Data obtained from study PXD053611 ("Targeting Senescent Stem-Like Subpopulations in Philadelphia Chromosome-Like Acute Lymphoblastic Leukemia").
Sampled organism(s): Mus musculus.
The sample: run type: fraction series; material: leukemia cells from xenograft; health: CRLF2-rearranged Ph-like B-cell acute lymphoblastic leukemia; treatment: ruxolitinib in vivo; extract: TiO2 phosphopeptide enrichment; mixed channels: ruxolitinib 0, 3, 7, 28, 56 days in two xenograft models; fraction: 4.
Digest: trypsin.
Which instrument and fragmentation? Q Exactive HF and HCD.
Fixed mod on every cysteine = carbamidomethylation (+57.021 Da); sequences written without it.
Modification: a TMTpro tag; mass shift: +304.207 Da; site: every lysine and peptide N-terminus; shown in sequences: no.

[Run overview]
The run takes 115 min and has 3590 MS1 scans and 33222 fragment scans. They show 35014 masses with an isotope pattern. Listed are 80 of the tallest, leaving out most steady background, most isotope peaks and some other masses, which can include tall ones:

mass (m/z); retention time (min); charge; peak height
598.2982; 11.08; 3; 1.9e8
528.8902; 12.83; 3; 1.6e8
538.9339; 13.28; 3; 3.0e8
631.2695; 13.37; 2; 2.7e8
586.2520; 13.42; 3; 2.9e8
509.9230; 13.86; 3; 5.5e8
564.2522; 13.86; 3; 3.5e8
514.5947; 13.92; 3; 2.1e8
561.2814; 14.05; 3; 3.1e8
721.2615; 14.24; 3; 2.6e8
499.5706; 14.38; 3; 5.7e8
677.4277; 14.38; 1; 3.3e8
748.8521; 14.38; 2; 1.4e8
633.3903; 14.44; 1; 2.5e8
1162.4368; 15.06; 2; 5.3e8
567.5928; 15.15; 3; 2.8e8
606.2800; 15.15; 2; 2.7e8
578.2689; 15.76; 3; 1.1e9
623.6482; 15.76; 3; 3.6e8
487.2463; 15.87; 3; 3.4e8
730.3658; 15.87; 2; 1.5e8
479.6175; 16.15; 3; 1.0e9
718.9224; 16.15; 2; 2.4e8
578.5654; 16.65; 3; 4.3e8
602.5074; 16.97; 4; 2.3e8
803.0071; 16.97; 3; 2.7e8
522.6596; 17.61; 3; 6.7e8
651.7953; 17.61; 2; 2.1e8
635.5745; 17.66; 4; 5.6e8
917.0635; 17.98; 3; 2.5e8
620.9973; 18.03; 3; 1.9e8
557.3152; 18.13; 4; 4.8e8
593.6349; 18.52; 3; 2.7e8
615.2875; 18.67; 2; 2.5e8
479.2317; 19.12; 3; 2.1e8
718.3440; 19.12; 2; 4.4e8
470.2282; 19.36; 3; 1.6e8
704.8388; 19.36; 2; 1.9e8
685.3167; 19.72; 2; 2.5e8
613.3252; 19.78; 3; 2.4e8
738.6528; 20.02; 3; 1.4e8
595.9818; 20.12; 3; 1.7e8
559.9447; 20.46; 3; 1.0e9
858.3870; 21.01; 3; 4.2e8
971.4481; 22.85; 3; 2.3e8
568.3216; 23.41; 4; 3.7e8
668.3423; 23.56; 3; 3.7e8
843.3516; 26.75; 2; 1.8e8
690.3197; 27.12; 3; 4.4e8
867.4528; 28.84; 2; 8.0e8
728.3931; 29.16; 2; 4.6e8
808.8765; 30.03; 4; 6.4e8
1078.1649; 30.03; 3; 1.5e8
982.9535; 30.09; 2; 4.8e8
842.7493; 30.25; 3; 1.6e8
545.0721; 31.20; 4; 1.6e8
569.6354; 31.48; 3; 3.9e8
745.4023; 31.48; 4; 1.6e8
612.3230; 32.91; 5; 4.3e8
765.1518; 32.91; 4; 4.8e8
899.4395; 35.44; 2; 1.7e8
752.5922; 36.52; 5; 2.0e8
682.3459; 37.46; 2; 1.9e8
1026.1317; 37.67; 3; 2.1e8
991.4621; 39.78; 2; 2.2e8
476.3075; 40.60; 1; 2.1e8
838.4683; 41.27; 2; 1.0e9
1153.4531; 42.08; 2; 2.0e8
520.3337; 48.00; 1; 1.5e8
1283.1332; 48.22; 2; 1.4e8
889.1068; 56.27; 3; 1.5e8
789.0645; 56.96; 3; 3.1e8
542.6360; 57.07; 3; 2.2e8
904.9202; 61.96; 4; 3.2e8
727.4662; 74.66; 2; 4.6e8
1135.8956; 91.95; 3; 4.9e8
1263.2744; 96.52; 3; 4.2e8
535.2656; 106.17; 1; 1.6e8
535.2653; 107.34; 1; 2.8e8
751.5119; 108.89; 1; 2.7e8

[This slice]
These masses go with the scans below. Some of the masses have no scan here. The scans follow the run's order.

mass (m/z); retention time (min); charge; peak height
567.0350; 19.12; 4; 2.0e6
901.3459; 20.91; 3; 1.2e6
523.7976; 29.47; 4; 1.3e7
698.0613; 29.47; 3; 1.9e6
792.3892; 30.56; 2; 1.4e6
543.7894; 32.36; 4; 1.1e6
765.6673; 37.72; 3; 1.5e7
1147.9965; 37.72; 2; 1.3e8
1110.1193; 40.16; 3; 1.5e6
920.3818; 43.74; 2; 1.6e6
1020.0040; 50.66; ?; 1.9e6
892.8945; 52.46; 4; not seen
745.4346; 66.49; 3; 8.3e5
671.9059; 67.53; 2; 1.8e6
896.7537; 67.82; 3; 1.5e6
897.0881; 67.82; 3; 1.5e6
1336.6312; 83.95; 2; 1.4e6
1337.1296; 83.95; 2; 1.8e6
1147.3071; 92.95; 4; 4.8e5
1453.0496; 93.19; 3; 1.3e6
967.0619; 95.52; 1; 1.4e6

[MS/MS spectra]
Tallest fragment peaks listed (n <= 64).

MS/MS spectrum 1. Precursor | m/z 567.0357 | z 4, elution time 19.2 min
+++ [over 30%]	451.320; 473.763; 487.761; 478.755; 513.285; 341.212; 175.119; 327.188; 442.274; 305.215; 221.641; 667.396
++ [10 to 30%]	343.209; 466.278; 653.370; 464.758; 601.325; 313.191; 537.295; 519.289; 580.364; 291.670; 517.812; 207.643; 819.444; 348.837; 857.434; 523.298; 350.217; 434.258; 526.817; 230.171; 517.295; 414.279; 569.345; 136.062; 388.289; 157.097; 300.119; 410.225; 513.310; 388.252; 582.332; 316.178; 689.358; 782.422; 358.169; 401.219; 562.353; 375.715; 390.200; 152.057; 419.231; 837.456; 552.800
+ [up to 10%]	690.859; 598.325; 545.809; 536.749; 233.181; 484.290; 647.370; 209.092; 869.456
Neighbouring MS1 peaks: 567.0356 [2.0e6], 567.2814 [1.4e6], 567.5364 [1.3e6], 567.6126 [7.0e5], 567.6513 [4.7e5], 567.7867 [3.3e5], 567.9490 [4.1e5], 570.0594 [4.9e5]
Matches:
#1 HAS[+79.9663]APSHVQPSDSEK - 99%
Matched peaks: y1 451.320; y2 580.364; y3 667.396; y4 782.422; y5 869.456; b1 442.274; b1++ 221.641; b2 513.310; b7++ 536.749; b7+++ 358.169; y2-H2O 562.353; b3-H3PO4 582.332; b3-H3PO4++ 291.670; b4-H3PO4 653.370; b4-H3PO4++ 327.188; b5-H3PO4++ 375.715; b6-H3PO4 837.456; b6-H3PO4++ 419.231; b7-H3PO4++ 487.761; b8-H3PO4++ 537.295; b9-H3PO4++ 601.325; a1 414.279; int(PSD) 300.119; cleaved tag 305.215

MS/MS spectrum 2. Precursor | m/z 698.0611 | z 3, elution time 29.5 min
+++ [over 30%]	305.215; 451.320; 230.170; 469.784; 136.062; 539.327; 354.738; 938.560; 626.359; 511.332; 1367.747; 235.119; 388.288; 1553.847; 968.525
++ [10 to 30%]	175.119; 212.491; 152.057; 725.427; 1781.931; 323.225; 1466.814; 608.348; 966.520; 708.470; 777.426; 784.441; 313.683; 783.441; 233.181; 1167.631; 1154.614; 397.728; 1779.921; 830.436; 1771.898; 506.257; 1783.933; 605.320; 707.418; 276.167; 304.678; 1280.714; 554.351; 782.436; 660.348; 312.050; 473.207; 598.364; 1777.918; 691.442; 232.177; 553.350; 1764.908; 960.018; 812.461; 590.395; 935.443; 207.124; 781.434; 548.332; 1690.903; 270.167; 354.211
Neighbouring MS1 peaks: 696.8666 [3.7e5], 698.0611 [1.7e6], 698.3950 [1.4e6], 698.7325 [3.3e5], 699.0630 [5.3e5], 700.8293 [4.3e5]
Matches:
#1 PHSVSLNDTETRK - 99%
Matched peaks: y1 451.320; y3 708.470; y3++ 354.738; y5 938.560; y5++ 469.784; y7 1167.631; y8 1280.714; y9 1367.747; y10 1466.814; y11 1553.847; y11++ 777.426; y12 1690.903; b2 539.327; b2++ 270.167; b3 626.359; b3++ 313.683; b4 725.427; b5 812.461; b8 1154.614; y2-NH3 590.395; y3-NH3 691.442; b3-H2O 608.348; b3-H2O++ 304.678; b4-H2O 707.418; b4-H2O++ 354.211; b5-H2O++ 397.728; a2 511.332; a3 598.364; cleaved tag 305.215

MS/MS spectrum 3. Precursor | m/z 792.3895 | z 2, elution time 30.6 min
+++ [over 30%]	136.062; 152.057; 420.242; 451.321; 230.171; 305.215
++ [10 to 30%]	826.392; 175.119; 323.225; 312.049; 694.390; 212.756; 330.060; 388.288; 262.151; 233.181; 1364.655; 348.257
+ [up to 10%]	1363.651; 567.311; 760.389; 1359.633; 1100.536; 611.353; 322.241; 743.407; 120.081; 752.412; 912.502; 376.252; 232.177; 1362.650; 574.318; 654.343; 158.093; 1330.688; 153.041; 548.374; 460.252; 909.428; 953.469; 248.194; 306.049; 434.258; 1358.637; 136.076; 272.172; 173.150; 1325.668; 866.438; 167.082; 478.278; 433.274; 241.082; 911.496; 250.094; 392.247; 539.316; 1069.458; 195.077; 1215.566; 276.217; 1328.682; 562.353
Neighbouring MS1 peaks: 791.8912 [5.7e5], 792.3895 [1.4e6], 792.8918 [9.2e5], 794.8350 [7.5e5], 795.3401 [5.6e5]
Matches:
#1 DFSGDM[+15.9949]CK - 99%
Matched peaks: y1 451.321; y2 611.353; b1 420.242; b2 567.311; b3 654.343; b5 826.392; y3-CH4SO 694.390; y5-CH4SO 866.438; y6-CH4SO 953.469; y7-CH4SO 1100.536; b6-CH4SO 909.428; b7-CH4SO 1069.458; a1 392.247; a2 539.316; precursor-CH4SO++ 760.389; imm F 120.081; cleaved tag 305.215

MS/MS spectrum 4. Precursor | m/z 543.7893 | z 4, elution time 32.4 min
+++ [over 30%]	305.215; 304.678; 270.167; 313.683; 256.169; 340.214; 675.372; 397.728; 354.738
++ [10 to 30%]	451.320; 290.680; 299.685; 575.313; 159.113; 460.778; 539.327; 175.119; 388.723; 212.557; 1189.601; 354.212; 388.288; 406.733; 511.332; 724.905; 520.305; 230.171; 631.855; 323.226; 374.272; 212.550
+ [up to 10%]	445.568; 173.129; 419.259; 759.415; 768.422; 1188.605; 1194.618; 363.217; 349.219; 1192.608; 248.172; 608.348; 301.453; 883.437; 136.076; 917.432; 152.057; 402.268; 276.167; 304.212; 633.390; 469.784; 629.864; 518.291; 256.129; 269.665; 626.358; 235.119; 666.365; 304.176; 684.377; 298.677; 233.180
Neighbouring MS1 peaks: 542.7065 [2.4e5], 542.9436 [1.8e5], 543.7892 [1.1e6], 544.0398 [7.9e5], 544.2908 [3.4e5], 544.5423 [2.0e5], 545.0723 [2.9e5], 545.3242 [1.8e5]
Against scan 2, the neutral mass is about 79.97 Da heavier. Shared peaks include scan 2's b2, b2++, b3, b3++, y1 and y3++.
Matches:
#1 PHSVSLNDT[+79.9663]ETRK - 95%
Matched peaks: y1 451.320; y2++ 304.212; y3++ 354.738; y4++ 419.259; b1 402.268; b2 539.327; b2++ 270.167; b3 626.358; b3++ 313.683; b4++ 363.217; b5++ 406.733; y5-H3PO4++ 460.778; y6-H3PO4++ 518.291; y7-H3PO4++ 575.313; y8-H3PO4++ 631.855; y9-H3PO4++ 675.372; y10-H3PO4++ 724.905; y11-H3PO4++ 768.422; b3-H2O 608.348; b3-H2O++ 304.678; b4-H2O++ 354.212; b5-H2O++ 397.728; a1 374.272; a2 511.332; cleaved tag 305.215

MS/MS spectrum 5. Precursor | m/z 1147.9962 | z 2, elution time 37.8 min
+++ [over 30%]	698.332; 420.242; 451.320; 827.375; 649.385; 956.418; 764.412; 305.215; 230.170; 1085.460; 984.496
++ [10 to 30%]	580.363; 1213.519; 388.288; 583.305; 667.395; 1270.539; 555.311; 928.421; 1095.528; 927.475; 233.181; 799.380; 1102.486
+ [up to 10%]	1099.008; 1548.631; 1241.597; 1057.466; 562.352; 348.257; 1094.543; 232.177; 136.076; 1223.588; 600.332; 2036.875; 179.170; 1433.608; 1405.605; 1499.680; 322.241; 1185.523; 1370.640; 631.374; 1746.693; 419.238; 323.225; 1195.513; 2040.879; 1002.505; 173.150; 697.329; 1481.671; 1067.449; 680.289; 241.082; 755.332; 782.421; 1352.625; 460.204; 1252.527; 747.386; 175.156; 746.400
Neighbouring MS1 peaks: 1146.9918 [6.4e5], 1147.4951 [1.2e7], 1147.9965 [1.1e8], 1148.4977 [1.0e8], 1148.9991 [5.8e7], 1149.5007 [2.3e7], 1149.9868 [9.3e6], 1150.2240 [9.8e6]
Matches:
#1 DYDEEEQGYDS[+79.9663]EK - 99%
Matched peaks: y1 451.320; y2 580.363; b1 420.242; b2 583.305; b3 698.332; b4 827.375; b5 956.418; b6 1085.460; b7 1213.519; b8 1270.539; b9 1433.608; b10 1548.631; y2-H2O 562.352; y3-H3PO4 649.385; y4-H3PO4 764.412; y5-H3PO4 927.475; y6-H3PO4 984.496; y8-H3PO4 1241.597; y9-H3PO4 1370.640; y10-H3PO4 1499.680; b6-H2O 1067.449; b7-H2O 1195.513; b8-H2O 1252.527; b12-H3PO4 1746.693; a2 555.311; a4 799.380; a5 928.421; a6 1057.466; a7 1185.523; a9 1405.605; precursor-H3PO4++ 1099.008; imm Y 136.076; cleaved tag 305.215

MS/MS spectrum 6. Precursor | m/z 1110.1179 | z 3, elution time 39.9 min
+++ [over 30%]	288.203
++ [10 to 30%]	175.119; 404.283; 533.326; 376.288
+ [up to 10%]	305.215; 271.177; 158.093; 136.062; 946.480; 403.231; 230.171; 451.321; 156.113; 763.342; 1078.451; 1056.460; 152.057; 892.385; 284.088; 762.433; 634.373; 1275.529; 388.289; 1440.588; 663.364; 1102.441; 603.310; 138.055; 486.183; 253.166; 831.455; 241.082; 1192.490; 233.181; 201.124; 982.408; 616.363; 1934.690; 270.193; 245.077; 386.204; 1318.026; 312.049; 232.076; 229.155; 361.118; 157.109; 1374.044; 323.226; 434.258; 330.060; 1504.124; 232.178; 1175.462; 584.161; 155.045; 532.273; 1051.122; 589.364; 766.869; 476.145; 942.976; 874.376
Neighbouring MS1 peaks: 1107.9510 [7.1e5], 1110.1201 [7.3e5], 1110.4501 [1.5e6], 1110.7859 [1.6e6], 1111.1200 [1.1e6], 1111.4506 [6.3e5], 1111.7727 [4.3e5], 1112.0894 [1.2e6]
Matches:
#1 VETQS[+79.9663]DEENGRACEM[+15.9949]NGEECAEDLR - 99%
Matched peaks: y1 175.119; y2 288.203; y3 403.231; y4 532.273; y5 603.310; y6 763.342; y7 892.385; y9 1078.451; y10 1192.490; b1 404.283; b2 533.326; b3 634.373; b4 762.433; y1-H2O 157.109; y1-NH3 158.093; y2-H2O 270.193; y2-NH3 271.177; y3-NH3 386.204; y7-H2O 874.376; y10-NH3 1175.462; y11-CH4SO 1275.529; b3-H2O 616.363; b5-H3PO4 831.455; b6-H3PO4 946.480; a1 376.288; int(AC) 232.076; int(DE) 245.077; int(ACE) 361.118; int(GEEC) 476.145; cleaved tag 305.215

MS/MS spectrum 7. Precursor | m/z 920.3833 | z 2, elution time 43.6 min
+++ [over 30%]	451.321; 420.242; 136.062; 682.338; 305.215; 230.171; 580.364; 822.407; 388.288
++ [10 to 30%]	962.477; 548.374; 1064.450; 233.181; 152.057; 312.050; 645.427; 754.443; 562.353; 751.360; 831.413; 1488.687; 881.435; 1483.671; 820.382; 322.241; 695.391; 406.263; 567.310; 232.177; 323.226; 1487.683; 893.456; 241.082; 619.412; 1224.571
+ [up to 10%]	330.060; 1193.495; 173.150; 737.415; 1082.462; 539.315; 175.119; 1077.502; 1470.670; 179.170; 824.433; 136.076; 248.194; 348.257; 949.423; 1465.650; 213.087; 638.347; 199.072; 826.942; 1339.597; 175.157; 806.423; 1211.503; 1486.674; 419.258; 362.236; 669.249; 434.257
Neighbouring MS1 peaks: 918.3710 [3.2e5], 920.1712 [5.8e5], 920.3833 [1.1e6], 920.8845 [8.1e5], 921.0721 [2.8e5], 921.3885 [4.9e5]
Matches: unknown

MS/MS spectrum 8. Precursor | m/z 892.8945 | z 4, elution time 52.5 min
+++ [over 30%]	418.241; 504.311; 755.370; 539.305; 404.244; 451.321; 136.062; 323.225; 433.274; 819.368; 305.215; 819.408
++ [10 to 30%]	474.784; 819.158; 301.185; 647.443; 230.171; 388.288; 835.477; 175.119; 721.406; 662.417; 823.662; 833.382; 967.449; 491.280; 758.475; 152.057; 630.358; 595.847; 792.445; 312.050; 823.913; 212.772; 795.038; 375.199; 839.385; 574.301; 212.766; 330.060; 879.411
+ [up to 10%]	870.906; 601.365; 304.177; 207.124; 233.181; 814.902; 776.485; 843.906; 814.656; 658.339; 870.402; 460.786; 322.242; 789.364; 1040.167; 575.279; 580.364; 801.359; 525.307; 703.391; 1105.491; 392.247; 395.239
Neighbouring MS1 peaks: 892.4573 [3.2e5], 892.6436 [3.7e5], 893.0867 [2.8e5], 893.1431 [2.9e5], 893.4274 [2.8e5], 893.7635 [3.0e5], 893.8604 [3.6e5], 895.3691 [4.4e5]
Matches:
#1 SLDTARGM[+15.9949]S[+79.9663]LY[+79.9663]EEEEVEAEVFGEERGR - 90%
Matched peaks: y1 175.119; b1 392.247; b4 721.406; b5 792.445; b4-H2O 703.391; cleaved tag 305.215

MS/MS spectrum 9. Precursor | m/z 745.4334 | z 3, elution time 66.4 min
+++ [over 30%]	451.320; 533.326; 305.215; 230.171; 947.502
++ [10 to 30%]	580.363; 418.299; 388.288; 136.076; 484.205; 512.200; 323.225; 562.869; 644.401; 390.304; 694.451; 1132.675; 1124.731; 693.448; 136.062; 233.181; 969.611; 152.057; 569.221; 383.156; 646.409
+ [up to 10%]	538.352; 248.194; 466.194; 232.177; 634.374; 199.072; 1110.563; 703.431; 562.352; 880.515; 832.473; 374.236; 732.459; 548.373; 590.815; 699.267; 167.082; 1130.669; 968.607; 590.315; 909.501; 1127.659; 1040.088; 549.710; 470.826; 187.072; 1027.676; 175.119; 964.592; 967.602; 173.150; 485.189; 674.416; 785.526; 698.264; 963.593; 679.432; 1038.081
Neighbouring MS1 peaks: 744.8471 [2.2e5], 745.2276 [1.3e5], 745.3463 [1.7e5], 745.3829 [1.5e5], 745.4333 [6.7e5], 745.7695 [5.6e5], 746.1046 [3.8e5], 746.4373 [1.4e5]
Matches:
#1 LDLGEDYPSGKK - 99%
Matched peaks: y1 451.320; y3++ 470.826; y4 1027.676; y5 1124.731; y5++ 562.869; y6++ 644.401; b1 418.299; b2 533.326; b3 646.409; b4 703.431; b5 832.473; b6 947.502; b7 1110.563; a1 390.304; int(GE) 187.072; int(PSGK) 674.416; imm Y 136.076; cleaved tag 305.215

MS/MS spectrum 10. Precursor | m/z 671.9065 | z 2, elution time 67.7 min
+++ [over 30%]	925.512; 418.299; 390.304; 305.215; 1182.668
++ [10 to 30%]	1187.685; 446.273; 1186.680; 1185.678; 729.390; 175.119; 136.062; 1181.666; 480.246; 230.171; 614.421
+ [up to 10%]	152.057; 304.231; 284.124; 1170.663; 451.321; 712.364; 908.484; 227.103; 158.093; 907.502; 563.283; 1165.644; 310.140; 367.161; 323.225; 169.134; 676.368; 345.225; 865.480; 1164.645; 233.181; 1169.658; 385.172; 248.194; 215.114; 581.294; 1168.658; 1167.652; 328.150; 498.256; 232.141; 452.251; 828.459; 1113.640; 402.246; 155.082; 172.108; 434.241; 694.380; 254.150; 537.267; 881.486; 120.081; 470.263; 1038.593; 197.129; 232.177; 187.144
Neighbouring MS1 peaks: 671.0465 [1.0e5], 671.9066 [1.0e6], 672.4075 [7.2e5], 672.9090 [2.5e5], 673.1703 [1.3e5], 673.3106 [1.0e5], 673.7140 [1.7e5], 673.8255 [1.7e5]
Matches:
#1 IPVGPETLGR - 99%
Matched peaks: y1 175.119; y2 232.141; y3 345.225; y4 446.273; y7 729.390; y8 828.459; y9 925.512; b1 418.299; b3 614.421; y1-NH3 158.093; y2-NH3 215.114; y7-NH3 712.364; y9-H2O 907.502; y9-NH3 908.484; a1 390.304; int(GP) 155.082; int(PV-CO) 169.134; int(PV) 197.129; int(PE) 227.103; int(PVG) 254.150; int(GPE) 284.124; int(PET-H2O) 310.140; int(PET) 328.150; int(GPET) 385.172; int(PVGPE) 480.246; int(PETLG) 498.256; int(PVGPET) 581.294; cleaved tag 305.215

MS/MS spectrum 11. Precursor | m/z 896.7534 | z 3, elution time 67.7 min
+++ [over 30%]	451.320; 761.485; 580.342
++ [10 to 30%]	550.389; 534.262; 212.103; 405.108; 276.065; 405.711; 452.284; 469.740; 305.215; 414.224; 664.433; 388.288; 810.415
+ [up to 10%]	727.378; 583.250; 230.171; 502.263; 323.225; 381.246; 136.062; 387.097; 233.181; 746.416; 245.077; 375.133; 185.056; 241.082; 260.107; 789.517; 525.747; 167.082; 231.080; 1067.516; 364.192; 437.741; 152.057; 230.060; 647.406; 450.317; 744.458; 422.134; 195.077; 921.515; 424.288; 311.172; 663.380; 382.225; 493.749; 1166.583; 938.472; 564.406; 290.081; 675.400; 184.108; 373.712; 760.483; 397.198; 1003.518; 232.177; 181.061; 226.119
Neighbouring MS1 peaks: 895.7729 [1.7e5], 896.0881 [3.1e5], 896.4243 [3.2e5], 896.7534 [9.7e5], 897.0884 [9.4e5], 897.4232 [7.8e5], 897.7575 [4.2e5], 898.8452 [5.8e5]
Matches:
#1 FQM[+15.9949]T[+79.9663]QEVVCDECPNVK - 99%
Matched peaks: y1 451.320; y2 550.389; y3 664.433; y4 761.485; y4++ 381.246; y5 921.515; b1 452.284; b2 580.342; b3 727.378; y3-NH3 647.406; y4-NH3 744.458; b3-CH4SO 663.380; b4-H3PO4 810.415; b5-H3PO4 938.472; b6-H3PO4 1067.516; b7-H3PO4 1166.583; a1 424.288; int(PN-CO) 184.108; int(PN) 212.103; int(DE) 245.077; int(VC) 260.107; int(CD) 276.065; int(EC) 290.081; int(PNV) 311.172; int(VCD) 375.133; int(CDE-H2O) 387.097; int(CDE) 405.108; cleaved tag 305.215

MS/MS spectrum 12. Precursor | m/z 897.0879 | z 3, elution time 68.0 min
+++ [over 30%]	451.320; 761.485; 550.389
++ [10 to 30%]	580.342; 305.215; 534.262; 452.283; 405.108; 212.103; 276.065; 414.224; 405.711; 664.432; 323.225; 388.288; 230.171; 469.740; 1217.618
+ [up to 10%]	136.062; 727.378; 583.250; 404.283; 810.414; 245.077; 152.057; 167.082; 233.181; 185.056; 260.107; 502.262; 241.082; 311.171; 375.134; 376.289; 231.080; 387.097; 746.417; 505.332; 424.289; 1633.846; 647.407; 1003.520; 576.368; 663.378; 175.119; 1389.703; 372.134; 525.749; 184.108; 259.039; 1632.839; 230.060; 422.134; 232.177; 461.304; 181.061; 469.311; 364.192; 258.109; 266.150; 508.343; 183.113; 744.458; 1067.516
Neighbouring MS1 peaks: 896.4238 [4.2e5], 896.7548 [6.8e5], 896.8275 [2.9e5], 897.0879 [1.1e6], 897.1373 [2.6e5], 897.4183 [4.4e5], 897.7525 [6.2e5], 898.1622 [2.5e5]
Matches:
#1 FQM[+15.9949]T[+79.9663]QEVVCDECPNVK as its M+1 isotope - 99%
Matched peaks: y1 451.320; y2 550.389; y3 664.432; y4 761.485; b1 452.283; b2 580.342; b3 727.378; y3-NH3 647.407; y4-NH3 744.458; b3-CH4SO 663.378; b4-H3PO4 810.414; b6-H3PO4 1067.516; a1 424.289; int(PN-CO) 184.108; int(PN) 212.103; int(DE) 245.077; int(QE) 258.109; int(VC) 260.107; int(CD) 276.065; int(PNV) 311.171; int(CPN) 372.134; int(VCD) 375.134; int(CDE-H2O) 387.097; int(CDE) 405.108; cleaved tag 305.215

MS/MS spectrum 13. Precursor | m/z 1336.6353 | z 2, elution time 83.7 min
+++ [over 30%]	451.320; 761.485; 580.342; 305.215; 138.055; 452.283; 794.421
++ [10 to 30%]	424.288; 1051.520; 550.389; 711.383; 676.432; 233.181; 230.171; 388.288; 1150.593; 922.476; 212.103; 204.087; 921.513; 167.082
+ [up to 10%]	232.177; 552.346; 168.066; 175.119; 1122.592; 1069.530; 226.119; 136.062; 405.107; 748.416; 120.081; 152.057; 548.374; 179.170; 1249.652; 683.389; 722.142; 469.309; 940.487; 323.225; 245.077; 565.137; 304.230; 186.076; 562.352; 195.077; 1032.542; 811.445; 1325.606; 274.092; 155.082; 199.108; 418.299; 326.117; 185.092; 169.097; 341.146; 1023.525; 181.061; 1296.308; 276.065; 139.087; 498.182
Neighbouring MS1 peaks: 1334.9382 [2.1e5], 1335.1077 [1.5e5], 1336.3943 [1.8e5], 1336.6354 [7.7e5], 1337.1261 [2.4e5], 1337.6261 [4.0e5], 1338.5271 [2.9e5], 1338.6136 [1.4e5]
Relative to scan 11, the neutral mass is about 15.98 Da lighter. Recurring here: scan 11's b1, b2, y1, y2, y4 and y5. Shifted by that mass: that scan's b3 to 711.383.
Matches:
#1 FQMT[+79.9663]QEVVCDECPNVK - 90%
Matched peaks: y1 451.320; y2 550.389; y4 761.485; y5 921.513; y8 1325.606; b1 452.283; b2 580.342; b3 711.383; y6-H2O 1032.542; b4-H3PO4 794.421; b5-H3PO4 922.476; b6-H3PO4 1051.520; b7-H3PO4 1150.593; b8-H3PO4 1249.652; a1 424.288; a2 552.346; a3 683.389; int(PN) 212.103; int(DE) 245.077; int(CD) 276.065; int(CDE) 405.107; int(CDEC) 565.137; imm F 120.081; cleaved tag 305.215

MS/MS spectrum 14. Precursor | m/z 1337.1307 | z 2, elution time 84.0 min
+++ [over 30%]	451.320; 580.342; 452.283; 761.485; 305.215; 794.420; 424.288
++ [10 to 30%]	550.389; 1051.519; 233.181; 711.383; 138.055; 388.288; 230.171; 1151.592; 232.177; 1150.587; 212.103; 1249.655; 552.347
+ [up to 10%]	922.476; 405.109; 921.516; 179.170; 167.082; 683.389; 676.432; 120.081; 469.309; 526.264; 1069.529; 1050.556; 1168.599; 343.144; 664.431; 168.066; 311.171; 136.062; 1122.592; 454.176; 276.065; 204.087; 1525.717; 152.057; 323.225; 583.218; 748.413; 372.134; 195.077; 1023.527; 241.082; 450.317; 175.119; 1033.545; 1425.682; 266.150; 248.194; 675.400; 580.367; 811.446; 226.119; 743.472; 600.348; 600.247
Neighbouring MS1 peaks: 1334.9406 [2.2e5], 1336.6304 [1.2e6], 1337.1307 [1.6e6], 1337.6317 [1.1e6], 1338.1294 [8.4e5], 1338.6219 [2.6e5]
Matches:
#1 FQMT[+79.9663]QEVVCDECPNVK as its M+1 isotope - 99%
Matched peaks: y1 451.320; y2 550.389; y3 664.431; y4 761.485; y5 921.516; y6 1050.556; b1 452.283; b2 580.342; b3 711.383; y4-H2O 743.472; b4-H3PO4 794.420; b5-H3PO4 922.476; b6-H3PO4 1051.519; b7-H3PO4 1150.587; b8-H3PO4 1249.655; a1 424.288; a2 552.347; a3 683.389; int(PN) 212.103; int(CD) 276.065; int(PNV) 311.171; int(CPN) 372.134; int(CDE) 405.109; imm F 120.081; cleaved tag 305.215; b7-H3PO4 isotope 1151.592

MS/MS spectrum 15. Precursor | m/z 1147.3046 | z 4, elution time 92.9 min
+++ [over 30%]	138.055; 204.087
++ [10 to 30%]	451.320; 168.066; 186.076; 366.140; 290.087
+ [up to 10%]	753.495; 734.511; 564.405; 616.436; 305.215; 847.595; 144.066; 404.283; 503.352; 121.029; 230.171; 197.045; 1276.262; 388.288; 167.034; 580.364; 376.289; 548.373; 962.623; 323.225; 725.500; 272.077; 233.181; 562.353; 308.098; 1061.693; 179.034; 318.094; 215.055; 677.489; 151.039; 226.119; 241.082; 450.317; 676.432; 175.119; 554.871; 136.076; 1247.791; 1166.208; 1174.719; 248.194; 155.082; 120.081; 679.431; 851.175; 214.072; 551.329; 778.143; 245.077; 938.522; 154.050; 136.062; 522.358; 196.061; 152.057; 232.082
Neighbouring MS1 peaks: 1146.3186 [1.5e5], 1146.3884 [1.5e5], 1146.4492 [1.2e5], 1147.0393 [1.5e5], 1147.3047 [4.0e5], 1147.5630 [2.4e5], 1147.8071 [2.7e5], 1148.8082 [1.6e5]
Matches:
#1 VVLHPN[+2236.7623]HSVVDIGLIK as its M+1 isotope - 90%
Matched peaks: y1 451.320; y2 564.405; y3 677.489; y4 734.511; y5 847.595; y6 962.623; y7 1061.693; y9 1247.791; b1 404.283; b2 503.352; b3 616.436; b4 753.495; b7++ 551.329; a1 376.289; a4 725.500; ox HexNAc fragment 138.055; ox HexNAc fragment 144.066; ox HexNAc-2H2O 168.066; ox HexNAc-H2O 186.076; ox HexNAc 204.087; ox NeuGc-H2O 290.087; ox NeuGc 308.098; ox HexHexNAc 366.140; Y1+++ 851.175; Y0++ 1174.719; Y1++ 1276.262; cleaved tag 305.215

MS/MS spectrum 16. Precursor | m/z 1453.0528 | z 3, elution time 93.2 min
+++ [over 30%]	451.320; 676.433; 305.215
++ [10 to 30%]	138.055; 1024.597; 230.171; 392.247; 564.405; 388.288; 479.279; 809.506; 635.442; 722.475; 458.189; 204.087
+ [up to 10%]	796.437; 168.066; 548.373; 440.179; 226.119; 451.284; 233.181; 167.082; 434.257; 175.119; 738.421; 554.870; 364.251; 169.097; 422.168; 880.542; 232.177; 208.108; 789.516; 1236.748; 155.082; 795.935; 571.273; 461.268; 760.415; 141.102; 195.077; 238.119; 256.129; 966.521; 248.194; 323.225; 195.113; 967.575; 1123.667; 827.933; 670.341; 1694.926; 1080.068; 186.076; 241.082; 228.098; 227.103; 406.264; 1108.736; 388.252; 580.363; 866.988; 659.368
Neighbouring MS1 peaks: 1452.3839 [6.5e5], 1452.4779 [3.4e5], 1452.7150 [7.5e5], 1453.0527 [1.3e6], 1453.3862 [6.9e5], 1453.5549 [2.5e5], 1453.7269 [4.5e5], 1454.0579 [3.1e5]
Matches:
#1 SSPM[+15.9949]TVKS[+79.9663]DDGLSTASS[+79.9663]PEPGTSDLVGSASSALK as its M+2 isotope - 15%
#2 SSPM[+15.9949]T[+79.9663]VKSDDGLSTASS[+79.9663]PEPGTSDLVGSASSALK as its M+2 isotope - 10%
#3 SSPM[+15.9949]TVKS[+79.9663]DDGLSTASSPEPGTS[+79.9663]DLVGSASSALK as its M+2 isotope - 5%
#4 SSPM[+15.9949]T[+79.9663]VKSDDGLSTASSPEPGTS[+79.9663]DLVGSASSALK as its M+2 isotope - 5%
Matched peaks, taking the likeliest candidate: y1 451.320; y2 564.405; y3 635.442; y4 722.475; y5 809.506; y6 880.542; y7 967.575; y8 1024.597; y9 1123.667; y10 1236.748; b1 392.247; b2 479.279; b2-H2O 461.268; b4-CH4SO 659.368; b5-CH4SO 760.415; b10-H3PO4++ 827.933; a1 364.251; a2 451.284; int(PG) 155.082; int(PE) 227.103; int(PGT-H2O) 238.119; int(PGT) 256.129; int(PGTSD) 458.189; int(PGTSDL) 571.273; cleaved tag 305.215

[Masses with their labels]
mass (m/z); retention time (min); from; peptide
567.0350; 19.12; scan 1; HAS[+79.9663]APSHVQPSDSEK
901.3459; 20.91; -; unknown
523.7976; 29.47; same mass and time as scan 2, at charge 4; PHSVSLNDTETRK
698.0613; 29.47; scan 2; PHSVSLNDTETRK
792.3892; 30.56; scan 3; DFSGDM[+15.9949]CK
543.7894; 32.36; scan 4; PHSVSLNDT[+79.9663]ETRK
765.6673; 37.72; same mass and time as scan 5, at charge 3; DYDEEEQGYDS[+79.9663]EK
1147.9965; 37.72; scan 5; DYDEEEQGYDS[+79.9663]EK
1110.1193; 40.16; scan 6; VETQS[+79.9663]DEENGRACEM[+15.9949]NGEECAEDLR
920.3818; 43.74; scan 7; unknown
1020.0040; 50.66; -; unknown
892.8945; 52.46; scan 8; SLDTARGM[+15.9949]S[+79.9663]LY[+79.9663]EEEEVEAEVFGEERGR
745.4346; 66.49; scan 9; LDLGEDYPSGKK
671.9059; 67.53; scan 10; IPVGPETLGR
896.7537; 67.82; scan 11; FQM[+15.9949]T[+79.9663]QEVVCDECPNVK
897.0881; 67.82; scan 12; FQM[+15.9949]T[+79.9663]QEVVCDECPNVK as its M+1 isotope
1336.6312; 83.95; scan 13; FQMT[+79.9663]QEVVCDECPNVK
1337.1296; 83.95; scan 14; FQMT[+79.9663]QEVVCDECPNVK as its M+1 isotope
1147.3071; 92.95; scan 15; VVLHPN[+2236.7623]HSVVDIGLIK as its M+1 isotope
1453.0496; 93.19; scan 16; SSPM[+15.9949]TVKS[+79.9663]DDGLSTASS[+79.9663]PEPGTSDLVGSASSALK as its M+2 isotope (only a guess)
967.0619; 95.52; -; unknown